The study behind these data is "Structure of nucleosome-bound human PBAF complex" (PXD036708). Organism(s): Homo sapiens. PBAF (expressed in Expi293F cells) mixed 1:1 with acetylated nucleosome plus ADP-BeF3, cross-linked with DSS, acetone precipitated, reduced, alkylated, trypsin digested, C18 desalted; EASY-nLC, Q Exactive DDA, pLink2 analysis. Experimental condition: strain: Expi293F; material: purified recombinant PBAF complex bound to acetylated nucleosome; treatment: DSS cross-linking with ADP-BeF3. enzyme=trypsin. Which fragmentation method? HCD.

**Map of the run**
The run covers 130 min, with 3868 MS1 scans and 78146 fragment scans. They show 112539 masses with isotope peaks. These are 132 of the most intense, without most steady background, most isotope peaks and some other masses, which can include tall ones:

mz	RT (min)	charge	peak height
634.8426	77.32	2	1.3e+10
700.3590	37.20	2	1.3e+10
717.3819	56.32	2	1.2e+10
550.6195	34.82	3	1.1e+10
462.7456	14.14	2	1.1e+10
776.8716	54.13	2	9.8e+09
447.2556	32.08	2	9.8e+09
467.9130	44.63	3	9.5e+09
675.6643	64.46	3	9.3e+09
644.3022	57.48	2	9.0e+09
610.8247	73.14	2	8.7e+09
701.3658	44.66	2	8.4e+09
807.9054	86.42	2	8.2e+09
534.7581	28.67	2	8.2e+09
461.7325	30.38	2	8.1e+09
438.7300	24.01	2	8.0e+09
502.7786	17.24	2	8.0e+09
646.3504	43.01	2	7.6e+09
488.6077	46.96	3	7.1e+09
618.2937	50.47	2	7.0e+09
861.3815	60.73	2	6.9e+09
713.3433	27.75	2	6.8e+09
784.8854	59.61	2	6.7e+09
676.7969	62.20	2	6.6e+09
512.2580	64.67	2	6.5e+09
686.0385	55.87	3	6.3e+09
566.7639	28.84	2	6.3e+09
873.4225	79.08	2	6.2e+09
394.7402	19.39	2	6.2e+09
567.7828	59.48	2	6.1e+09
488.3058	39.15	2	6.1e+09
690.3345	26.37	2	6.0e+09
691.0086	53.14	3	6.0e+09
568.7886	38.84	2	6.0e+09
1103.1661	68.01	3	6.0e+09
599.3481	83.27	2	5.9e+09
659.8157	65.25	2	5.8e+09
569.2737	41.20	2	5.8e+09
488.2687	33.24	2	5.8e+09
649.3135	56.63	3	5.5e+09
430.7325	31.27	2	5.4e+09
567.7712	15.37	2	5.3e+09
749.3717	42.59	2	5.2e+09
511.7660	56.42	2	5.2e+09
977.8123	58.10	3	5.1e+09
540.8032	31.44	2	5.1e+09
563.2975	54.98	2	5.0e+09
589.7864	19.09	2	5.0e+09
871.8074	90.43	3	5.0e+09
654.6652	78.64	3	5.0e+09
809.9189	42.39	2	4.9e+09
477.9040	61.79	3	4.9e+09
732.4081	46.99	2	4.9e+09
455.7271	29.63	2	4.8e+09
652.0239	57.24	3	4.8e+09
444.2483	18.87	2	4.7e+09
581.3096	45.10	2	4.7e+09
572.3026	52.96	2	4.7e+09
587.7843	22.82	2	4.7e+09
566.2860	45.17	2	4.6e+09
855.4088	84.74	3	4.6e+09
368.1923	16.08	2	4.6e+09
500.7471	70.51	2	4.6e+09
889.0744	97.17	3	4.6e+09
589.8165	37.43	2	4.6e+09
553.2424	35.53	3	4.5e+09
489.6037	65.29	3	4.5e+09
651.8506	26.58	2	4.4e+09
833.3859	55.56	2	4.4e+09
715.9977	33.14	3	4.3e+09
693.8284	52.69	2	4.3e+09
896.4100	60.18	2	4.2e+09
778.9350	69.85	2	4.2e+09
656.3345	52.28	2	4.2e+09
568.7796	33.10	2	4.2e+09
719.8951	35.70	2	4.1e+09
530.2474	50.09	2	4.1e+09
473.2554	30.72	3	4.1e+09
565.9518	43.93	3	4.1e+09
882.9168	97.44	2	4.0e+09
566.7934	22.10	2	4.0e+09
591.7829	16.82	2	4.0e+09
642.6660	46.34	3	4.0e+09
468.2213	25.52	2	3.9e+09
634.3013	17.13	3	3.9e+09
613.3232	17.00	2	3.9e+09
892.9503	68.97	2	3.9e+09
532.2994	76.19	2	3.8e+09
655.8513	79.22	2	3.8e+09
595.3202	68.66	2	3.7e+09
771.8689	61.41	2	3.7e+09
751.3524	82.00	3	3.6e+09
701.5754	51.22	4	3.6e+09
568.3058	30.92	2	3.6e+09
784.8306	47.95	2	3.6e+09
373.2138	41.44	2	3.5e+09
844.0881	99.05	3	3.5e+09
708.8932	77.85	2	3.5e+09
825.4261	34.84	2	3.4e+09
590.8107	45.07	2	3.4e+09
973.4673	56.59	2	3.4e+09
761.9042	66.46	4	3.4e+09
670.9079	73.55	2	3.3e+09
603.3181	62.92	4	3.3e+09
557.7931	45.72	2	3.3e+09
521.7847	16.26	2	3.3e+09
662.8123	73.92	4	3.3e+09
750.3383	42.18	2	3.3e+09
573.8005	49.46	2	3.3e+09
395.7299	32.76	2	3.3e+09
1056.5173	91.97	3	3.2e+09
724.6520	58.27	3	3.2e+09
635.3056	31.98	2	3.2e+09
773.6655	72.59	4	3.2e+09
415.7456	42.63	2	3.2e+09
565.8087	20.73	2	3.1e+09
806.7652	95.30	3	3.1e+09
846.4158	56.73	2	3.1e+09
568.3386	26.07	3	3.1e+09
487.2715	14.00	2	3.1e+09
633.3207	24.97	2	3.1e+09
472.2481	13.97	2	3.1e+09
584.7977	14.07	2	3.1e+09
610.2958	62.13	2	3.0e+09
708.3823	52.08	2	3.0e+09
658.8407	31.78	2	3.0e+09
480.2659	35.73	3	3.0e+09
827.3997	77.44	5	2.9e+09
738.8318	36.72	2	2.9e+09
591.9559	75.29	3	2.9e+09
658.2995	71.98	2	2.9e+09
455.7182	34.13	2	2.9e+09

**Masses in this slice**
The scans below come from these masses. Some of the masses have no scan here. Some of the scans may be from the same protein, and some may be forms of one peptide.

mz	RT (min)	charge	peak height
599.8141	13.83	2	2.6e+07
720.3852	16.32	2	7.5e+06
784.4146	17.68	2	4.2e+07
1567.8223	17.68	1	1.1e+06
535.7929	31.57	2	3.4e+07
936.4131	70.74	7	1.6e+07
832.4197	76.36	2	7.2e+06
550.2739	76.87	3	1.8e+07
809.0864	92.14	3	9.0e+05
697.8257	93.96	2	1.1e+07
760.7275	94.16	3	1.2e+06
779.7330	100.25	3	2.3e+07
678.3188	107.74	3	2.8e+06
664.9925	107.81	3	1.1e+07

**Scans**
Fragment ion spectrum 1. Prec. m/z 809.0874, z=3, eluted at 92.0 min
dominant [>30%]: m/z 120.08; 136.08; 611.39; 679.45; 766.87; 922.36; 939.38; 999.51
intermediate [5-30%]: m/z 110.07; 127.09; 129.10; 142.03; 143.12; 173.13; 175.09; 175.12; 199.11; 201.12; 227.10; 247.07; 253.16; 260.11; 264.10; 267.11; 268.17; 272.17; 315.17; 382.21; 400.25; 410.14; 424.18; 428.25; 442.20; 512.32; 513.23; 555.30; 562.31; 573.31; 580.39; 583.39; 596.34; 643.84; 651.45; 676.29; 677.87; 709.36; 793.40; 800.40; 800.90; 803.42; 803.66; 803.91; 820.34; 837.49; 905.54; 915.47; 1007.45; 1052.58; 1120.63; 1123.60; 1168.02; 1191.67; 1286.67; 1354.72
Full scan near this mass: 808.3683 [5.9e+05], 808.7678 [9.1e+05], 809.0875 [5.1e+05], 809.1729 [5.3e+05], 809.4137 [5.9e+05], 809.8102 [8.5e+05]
Match: IRELVPESQAYM(ox)DLLAFERK as its M+1 isotope
Chance of being right: 70%
Also possible: something else, 30%
Marked peaks: {"b(4)": 512.32, "b(5)": 611.39, "b(7)": 837.49, "b(9)": 1052.58, "b(10)": 1123.60, "b(10)++": 562.31, "b(11)": 1286.67, "b(11)++": 643.84, "y(1)-H2O": 129.10, "b(2)-NH3": 253.16, "b(2)-NH3++": 127.09, "b(3)-NH3": 382.21, "a(5)": 583.39, "internal PESQA": 513.23, "internal PESQAY": 676.29, "immonium F": 120.08, "immonium Y": 136.08}

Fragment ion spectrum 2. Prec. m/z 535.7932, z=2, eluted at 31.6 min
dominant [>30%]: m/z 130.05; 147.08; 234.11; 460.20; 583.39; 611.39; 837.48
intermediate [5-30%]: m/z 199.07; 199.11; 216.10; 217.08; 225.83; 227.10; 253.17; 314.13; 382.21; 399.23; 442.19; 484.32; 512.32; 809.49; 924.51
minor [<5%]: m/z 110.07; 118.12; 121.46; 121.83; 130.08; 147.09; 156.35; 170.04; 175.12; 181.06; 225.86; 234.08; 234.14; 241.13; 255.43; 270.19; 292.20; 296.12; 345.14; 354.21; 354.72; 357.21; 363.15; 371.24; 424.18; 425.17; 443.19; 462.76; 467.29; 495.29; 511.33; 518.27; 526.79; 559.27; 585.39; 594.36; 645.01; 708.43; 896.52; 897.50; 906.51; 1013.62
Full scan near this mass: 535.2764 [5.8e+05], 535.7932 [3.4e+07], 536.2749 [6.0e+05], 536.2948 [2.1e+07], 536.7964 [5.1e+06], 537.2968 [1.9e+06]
Match: IRELVPESQ
Chance of being right: 99%
Marked peaks: {"y(1)": 147.08, "y(2)": 234.11, "y(3)": 363.15, "y(4)": 460.20, "y(5)": 559.27, "b(2)": 270.19, "b(3)": 399.23, "b(4)": 512.32, "b(5)": 611.39, "b(6)": 708.43, "b(6)++": 354.72, "b(7)": 837.48, "b(8)": 924.51, "b(8)++": 462.76, "y(1)-NH3": 130.05, "y(2)-H2O": 216.10, "y(2)-NH3": 217.08, "y(3)-H2O": 345.14, "y(4)-H2O": 442.19, "b(2)-NH3": 253.17, "b(3)-NH3": 382.21, "b(4)-NH3": 495.29, "b(5)-NH3": 594.36, "b(8)-H2O": 906.51, "a(3)": 371.24, "a(4)": 484.32, "a(5)": 583.39, "a(7)": 809.49, "a(8)": 896.52, "p-H2O++": 526.79, "internal PE-CO": 199.11, "internal PE": 227.10, "internal PES-H2O": 296.12, "internal PES": 314.13}

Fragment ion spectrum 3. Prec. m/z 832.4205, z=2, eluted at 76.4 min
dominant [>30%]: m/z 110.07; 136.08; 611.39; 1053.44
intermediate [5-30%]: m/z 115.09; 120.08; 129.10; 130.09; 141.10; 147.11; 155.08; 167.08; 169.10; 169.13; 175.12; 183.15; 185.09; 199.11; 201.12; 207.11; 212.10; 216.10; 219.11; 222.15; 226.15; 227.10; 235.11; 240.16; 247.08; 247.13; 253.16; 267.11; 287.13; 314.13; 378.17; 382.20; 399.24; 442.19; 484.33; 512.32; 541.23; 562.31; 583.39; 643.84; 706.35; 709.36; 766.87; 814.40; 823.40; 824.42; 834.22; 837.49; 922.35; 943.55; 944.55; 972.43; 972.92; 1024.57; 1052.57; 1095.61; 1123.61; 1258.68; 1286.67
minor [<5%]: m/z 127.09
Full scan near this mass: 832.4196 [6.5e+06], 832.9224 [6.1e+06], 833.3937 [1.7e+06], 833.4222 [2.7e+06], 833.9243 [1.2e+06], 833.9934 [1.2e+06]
Compared with scan 2, the neutral mass is about 593.25 Da heavier. The peaks in common include that scan's b(3), b(4), b(5) and b(7). Shifted by that mass: that scan's y(4) to 1053.44 (y(9) here).
Match: IRELVPESQAYMDL
Chance of being right: 99%
Marked peaks: {"y(2)": 247.13, "y(3)": 378.17, "y(4)": 541.23, "y(9)": 1053.44, "b(3)": 399.24, "b(4)": 512.32, "b(5)": 611.39, "b(7)": 837.49, "b(9)": 1052.57, "b(10)": 1123.61, "b(10)++": 562.31, "b(11)": 1286.67, "b(11)++": 643.84, "b(12)++": 709.36, "b(13)++": 766.87, "b(2)-NH3": 253.16, "b(3)-NH3": 382.20, "a(5)": 583.39, "a(10)": 1095.61, "a(11)": 1258.68, "p-H2O++": 823.40, "internal PE-CO": 199.11, "internal AY-CO": 207.11, "internal SQ": 216.10, "internal PE": 227.10, "internal AY": 235.11, "internal MD": 247.08, "internal SQA": 287.13, "internal PES": 314.13, "internal PESQ": 442.19, "immonium Y": 136.08}

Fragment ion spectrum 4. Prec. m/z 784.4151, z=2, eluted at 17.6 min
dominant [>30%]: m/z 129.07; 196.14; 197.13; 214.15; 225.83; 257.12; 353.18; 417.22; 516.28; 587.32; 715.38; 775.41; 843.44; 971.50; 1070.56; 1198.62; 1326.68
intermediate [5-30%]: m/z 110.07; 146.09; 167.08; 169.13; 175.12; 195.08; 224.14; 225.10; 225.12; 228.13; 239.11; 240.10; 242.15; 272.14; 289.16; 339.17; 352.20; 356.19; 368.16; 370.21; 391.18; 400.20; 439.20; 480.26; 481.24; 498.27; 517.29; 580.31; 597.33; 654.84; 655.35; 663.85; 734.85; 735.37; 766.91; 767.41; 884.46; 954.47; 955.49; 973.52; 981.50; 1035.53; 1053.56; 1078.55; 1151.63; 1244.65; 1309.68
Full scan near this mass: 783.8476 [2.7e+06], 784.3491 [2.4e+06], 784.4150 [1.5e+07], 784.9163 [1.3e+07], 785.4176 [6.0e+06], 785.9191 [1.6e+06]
Match: QIQQVQQQAVQNR
Chance of being right: 99%
Marked peaks: {"y(1)": 175.12, "y(2)": 289.16, "y(3)": 417.22, "y(4)": 516.28, "y(5)": 587.32, "y(6)": 715.38, "y(7)": 843.44, "y(8)": 971.50, "y(9)": 1070.56, "y(10)": 1198.62, "y(11)": 1326.68, "y(11)++": 663.85, "b(2)": 242.15, "b(3)": 370.21, "b(5)": 597.33, "b(8)": 981.50, "y(2)-NH3": 272.14, "y(3)-NH3": 400.20, "y(8)-NH3": 954.47, "b(2)-H2O": 224.14, "b(2)-NH3": 225.12, "b(3)-H2O": 352.20, "b(3)-NH3": 353.18, "b(4)-H2O": 480.26, "b(4)-NH3": 481.24, "b(5)-NH3": 580.31, "a(2)": 214.15, "p-H2O++": 775.41, "internal QV": 228.13, "internal QQ": 257.12}

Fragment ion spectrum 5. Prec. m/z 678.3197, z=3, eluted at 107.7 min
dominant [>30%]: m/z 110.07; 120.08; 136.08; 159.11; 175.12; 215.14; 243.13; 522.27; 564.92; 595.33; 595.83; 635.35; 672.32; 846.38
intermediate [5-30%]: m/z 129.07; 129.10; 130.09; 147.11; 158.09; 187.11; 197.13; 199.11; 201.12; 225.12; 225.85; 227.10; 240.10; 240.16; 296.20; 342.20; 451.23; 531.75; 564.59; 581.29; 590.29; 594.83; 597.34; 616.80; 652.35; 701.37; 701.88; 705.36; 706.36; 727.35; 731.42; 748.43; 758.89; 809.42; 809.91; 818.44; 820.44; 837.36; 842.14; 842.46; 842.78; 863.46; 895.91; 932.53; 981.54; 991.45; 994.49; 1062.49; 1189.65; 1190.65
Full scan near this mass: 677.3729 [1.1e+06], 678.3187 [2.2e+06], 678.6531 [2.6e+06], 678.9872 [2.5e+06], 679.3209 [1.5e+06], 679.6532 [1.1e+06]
Match: ELVPESQAYMDLLAFER with a sodium ion in place of a proton (+21.982 Da) (unlocalised)
Chance of being right: 90%
Marked peaks: {"y(1)": 175.12, "y(3)": 451.23, "y(4)": 522.27, "y(5)": 635.35, "y(6)": 748.43, "y(7)": 863.46, "y(8)": 994.49, "y(14)++": 846.38, "y(14)+++": 564.59, "y(15)++": 895.91, "b(2)": 243.13, "b(3)": 342.20, "b(5)": 590.29, "y(1)-NH3": 158.09, "b(2)-H2O": 225.12, "a(2)": 215.14, "p-H2O+++": 672.32, "internal VP": 197.13, "immonium F": 120.08, "immonium Y": 136.08, "y(14)+++ iso1": 564.92}

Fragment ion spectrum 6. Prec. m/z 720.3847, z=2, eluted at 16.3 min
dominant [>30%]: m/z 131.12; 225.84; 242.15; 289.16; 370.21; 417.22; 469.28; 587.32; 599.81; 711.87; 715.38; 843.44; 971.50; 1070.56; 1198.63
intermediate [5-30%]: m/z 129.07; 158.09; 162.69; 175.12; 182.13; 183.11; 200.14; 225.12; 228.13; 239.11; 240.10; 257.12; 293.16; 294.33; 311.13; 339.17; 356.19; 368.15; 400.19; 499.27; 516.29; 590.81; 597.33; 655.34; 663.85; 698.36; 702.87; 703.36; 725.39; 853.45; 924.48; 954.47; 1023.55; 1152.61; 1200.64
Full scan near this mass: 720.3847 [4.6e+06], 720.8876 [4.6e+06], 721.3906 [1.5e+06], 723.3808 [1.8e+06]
Relative to scan 4, the neutral mass is about 128.06 Da lighter. Recurring here: scan 4's y(4), y(5), y(6), y(7), y(8), y(9), y(10) and y(11)++. Moved by the same mass: that scan's b(3) to 242.15 (b(2) here), b(5) to 469.28 (b(4) here), b(8) to 853.45 (b(7) here).
Match: IQQVQQQAVQNR
Chance of being right: 99%
Marked peaks: {"y(1)": 175.12, "y(2)": 289.16, "y(3)": 417.22, "y(4)": 516.29, "y(5)": 587.32, "y(6)": 715.38, "y(7)": 843.44, "y(8)": 971.50, "y(9)": 1070.56, "y(10)": 1198.63, "y(10)++": 599.81, "y(11)++": 663.85, "b(2)": 242.15, "b(3)": 370.21, "b(4)": 469.28, "b(5)": 597.33, "b(6)": 725.39, "b(7)": 853.45, "b(8)": 924.48, "b(9)": 1023.55, "y(1)-NH3": 158.09, "y(3)-NH3": 400.19, "y(6)-NH3": 698.36, "y(8)-NH3": 954.47, "y(11)-NH3++": 655.34, "b(2)-NH3": 225.12, "p-NH3++": 711.87, "internal QV-CO": 200.14, "internal QV": 228.13, "internal QQ": 257.12, "internal QQV": 356.19}

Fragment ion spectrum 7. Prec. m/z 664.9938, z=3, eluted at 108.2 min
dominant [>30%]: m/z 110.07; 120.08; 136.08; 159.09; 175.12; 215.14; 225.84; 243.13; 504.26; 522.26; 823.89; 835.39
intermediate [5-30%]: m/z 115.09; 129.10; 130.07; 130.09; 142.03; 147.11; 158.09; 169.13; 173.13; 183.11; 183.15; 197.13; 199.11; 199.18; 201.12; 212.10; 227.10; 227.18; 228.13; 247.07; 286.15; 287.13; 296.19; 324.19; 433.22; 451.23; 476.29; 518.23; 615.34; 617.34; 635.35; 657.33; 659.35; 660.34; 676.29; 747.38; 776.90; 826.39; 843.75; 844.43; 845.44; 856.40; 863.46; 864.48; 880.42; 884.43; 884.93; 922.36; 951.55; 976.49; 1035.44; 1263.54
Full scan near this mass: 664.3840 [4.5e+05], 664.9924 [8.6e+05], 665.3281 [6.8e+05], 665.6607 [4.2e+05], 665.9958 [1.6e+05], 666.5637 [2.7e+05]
Match: unassigned

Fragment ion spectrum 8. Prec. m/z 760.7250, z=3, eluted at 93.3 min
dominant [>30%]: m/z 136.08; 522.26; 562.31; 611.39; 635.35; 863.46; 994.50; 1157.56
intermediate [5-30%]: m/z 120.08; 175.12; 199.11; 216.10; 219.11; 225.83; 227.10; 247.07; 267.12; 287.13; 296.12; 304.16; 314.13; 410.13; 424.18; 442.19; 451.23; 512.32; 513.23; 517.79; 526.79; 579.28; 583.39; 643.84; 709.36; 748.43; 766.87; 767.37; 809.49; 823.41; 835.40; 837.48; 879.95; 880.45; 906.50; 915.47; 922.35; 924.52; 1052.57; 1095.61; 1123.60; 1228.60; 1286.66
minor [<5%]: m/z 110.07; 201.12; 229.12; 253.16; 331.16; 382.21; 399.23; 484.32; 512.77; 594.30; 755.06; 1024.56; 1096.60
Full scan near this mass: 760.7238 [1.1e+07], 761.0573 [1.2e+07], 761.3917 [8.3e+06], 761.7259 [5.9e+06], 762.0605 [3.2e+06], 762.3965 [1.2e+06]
Against scan 3, the neutral mass is about 616.33 Da heavier. Shared peaks include scan 3's b(7), b(9), b(10), b(10)++, b(11), b(11)++, b(12)++ and b(13)++. Moved by the same mass: that scan's y(2) to 863.46 (y(7) here), y(3) to 994.50 (y(8) here), y(4) to 1157.56 (y(9) here).
Match: IRELVPESQAYMDLLAFER
Chance of being right: 99%
Marked peaks: {"y(1)": 175.12, "y(2)": 304.16, "y(3)": 451.23, "y(4)": 522.26, "y(5)": 635.35, "y(6)": 748.43, "y(7)": 863.46, "y(8)": 994.50, "y(9)": 1157.56, "y(9)++": 579.28, "y(10)": 1228.60, "y(14)++": 835.40, "b(3)": 399.23, "b(4)": 512.32, "b(5)": 611.39, "b(7)": 837.48, "b(8)": 924.52, "b(9)": 1052.57, "b(9)++": 526.79, "b(10)": 1123.60, "b(10)++": 562.31, "b(11)": 1286.66, "b(11)++": 643.84, "b(12)++": 709.36, "b(13)++": 766.87, "b(14)++": 823.41, "b(15)++": 879.95, "b(16)++": 915.47, "y(2)-NH3": 287.13, "b(2)-NH3": 253.16, "b(3)-NH3": 382.21, "b(8)-H2O": 906.50, "b(9)-H2O++": 517.79, "a(4)": 484.32, "a(5)": 583.39, "a(10)": 1095.61, "internal PE-CO": 199.11, "internal DL-CO": 201.12, "internal SQ": 216.10, "internal AF": 219.11, "internal PE": 227.10, "internal DL": 229.12, "internal MD": 247.07, "internal PES-H2O": 296.12, "internal PES": 314.13, "internal YMD": 410.13, "internal PESQ": 442.19, "internal PESQA": 513.23, "immonium F": 120.08, "immonium Y": 136.08, "b(13)++ iso1": 767.37, "b(15)++ iso1": 880.45}

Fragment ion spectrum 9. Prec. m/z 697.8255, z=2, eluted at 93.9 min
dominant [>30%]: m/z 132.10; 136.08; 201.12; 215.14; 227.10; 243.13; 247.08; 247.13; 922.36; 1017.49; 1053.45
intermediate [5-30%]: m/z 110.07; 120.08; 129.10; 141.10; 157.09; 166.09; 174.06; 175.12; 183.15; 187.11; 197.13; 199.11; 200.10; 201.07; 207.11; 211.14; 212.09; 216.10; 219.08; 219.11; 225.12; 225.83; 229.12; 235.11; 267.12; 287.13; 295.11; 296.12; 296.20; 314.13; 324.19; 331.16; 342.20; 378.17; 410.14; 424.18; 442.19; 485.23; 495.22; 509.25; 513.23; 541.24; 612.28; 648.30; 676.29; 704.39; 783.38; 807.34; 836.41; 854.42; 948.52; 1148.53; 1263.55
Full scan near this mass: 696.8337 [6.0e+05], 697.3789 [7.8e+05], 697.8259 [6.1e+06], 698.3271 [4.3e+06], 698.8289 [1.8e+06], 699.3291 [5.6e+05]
Compared with scan 3, this peptide measures about 269.19 Da lighter. Shared peaks include scan 3's y(2), y(3), y(4) and y(9). Moved by the same mass: scan 3's b(4) to 243.13 (b(2) here), b(5) to 342.20 (b(3) here), b(9) to 783.38 (b(7) here), b(10) to 854.42 (b(8) here), b(11) to 1017.49 (b(9) here).
Match: ELVPESQAYMDL
Chance of being right: 99%
Marked peaks: {"y(1)": 132.10, "y(2)": 247.13, "y(3)": 378.17, "y(4)": 541.24, "y(9)": 1053.45, "b(2)": 243.13, "b(3)": 342.20, "b(7)": 783.38, "b(8)": 854.42, "b(9)": 1017.49, "b(10)": 1148.53, "b(11)": 1263.55, "y(2)-H2O": 229.12, "b(2)-H2O": 225.12, "b(3)-H2O": 324.19, "b(8)-H2O": 836.41, "a(2)": 215.14, "internal VP": 197.13, "internal PE-CO": 199.11, "internal QA": 200.10, "internal AY-CO": 207.11, "internal SQ": 216.10, "internal MD-CO": 219.08, "internal PE": 227.10, "internal AY": 235.11, "internal MD": 247.08, "internal YM-CO": 267.12, "internal SQA": 287.13, "internal YM": 295.11, "internal PES-H2O": 296.12, "internal PES": 314.13, "internal YMD": 410.14, "internal PESQ": 442.19, "internal PESQA": 513.23, "internal PESQAY": 676.29, "immonium Y": 136.08}

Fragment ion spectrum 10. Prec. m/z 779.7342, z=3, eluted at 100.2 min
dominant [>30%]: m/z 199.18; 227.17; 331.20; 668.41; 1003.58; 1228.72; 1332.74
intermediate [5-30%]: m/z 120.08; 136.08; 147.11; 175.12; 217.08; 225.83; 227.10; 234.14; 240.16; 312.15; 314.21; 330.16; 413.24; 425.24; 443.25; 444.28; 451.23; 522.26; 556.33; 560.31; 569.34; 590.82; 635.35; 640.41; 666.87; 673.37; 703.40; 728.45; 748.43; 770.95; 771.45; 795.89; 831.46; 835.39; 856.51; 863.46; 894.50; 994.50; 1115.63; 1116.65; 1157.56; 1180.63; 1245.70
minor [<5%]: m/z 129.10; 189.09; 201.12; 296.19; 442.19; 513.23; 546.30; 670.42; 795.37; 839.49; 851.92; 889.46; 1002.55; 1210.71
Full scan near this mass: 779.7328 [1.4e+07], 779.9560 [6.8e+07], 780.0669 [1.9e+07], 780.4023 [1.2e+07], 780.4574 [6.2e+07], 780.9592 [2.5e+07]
Match: IRE(cam)LVPESQAYMDLLAFER
Chance of being right: 35%
Also possible: (cam)-IRELVPESQAYMDLLAFER, 20%; something else, 45%
Same sequence; the site is what is uncertain.
Marked peaks (first sequence): {"y(1)": 175.12, "y(3)": 451.23, "y(4)": 522.26, "y(5)": 635.35, "y(6)": 748.43, "y(7)": 863.46, "y(8)": 994.50, "y(9)": 1157.56, "y(14)++": 835.39, "b(4)": 569.34, "b(5)": 668.41, "b(7)": 894.50, "b(10)": 1180.63, "b(10)++": 590.82, "b(14)++": 851.92, "b(9)-H2O++": 546.30, "a(5)": 640.41, "internal DLLA": 413.24, "internal PESQ": 442.19, "internal PESQA": 513.23, "immonium F": 120.08, "immonium Y": 136.08}

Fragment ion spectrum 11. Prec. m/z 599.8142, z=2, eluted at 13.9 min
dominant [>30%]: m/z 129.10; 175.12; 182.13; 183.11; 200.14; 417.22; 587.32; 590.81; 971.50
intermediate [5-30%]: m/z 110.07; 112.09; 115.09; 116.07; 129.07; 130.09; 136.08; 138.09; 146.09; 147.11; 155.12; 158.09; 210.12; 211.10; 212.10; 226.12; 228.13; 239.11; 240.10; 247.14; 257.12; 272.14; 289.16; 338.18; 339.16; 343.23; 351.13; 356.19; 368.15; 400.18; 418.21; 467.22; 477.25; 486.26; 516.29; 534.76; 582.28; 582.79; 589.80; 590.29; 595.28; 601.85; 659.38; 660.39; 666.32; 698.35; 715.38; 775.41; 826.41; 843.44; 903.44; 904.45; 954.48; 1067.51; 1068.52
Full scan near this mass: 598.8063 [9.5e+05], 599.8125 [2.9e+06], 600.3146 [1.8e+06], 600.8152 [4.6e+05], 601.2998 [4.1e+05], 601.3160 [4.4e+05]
Compared with scan 6, the neutral mass is about 241.14 Da lighter. Shared peaks include that scan's y(1), y(2), y(3), y(4), y(5), y(6), y(7) and y(8). Shifted by that mass: scan 6's b(4) to 228.13 (b(2) here), b(5) to 356.19 (b(3) here).
Match: QVQQQAVQNR
Chance of being right: 99%
Marked peaks: {"y(1)": 175.12, "y(2)": 289.16, "y(3)": 417.22, "y(4)": 516.29, "y(5)": 587.32, "y(6)": 715.38, "y(7)": 843.44, "y(8)": 971.50, "y(8)++": 486.26, "b(2)": 228.13, "b(3)": 356.19, "y(1)-NH3": 158.09, "y(2)-NH3": 272.14, "y(6)-NH3": 698.35, "y(7)-NH3": 826.41, "y(8)-NH3": 954.48, "b(2)-H2O": 210.12, "b(2)-NH3": 211.10, "b(3)-H2O": 338.18, "b(3)-NH3": 339.16, "b(4)-NH3": 467.22, "b(5)-NH3": 595.28, "b(6)-NH3": 666.32, "a(2)": 200.14, "p-H2O++": 590.81, "internal QQ": 257.12, "immonium R-NH3": 112.09}

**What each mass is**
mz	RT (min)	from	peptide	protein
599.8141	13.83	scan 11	QVQQQAVQNR	SMARCD1
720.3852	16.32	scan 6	IQQVQQQAVQNR	SMARCD1
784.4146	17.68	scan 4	QIQQVQQQAVQNR	SMARCD1
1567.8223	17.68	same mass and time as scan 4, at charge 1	QIQQVQQQAVQNR	SMARCD1
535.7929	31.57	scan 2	IRELVPESQ	SMARCD1 (or a close relative)
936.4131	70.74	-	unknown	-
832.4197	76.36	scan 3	IRELVPESQAYMDL	SMARCD1 (or a close relative)
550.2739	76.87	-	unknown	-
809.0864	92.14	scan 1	IRELVPESQAYM(ox)DLLAFERK as its M+1 isotope (uncertain)	SMARCD1 (or a close relative), if the peptide is right
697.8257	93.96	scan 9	ELVPESQAYMDL	SMARCD1 (or a close relative)
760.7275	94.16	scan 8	IRELVPESQAYMDLLAFER	SMARCD1 (or a close relative)
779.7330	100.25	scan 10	IRE(cam)LVPESQAYMDLLAFER (only a guess)	SMARCD1 (or a close relative), if the peptide is right
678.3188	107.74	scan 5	ELVPESQAYMDLLAFER, carrying a sodium ion in place of a proton (+21.982 Da) at an undetermined site	SMARCD1 (or a close relative)
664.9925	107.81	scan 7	unknown	-

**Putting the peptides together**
- Scans 2, 3, 4, 5, 6, 8, 9 and 11: 8 peptides of SWI/SNF-related matrix-associated actin-dependent regulator of chromatin subfamily D member 1 (SMARCD1, Q96GM5). These scans cover residues 107-119 and 137-155 of its 515 residues. 5 of the peptides could also come from a close relative. Scans 1 and 10 may belong here too.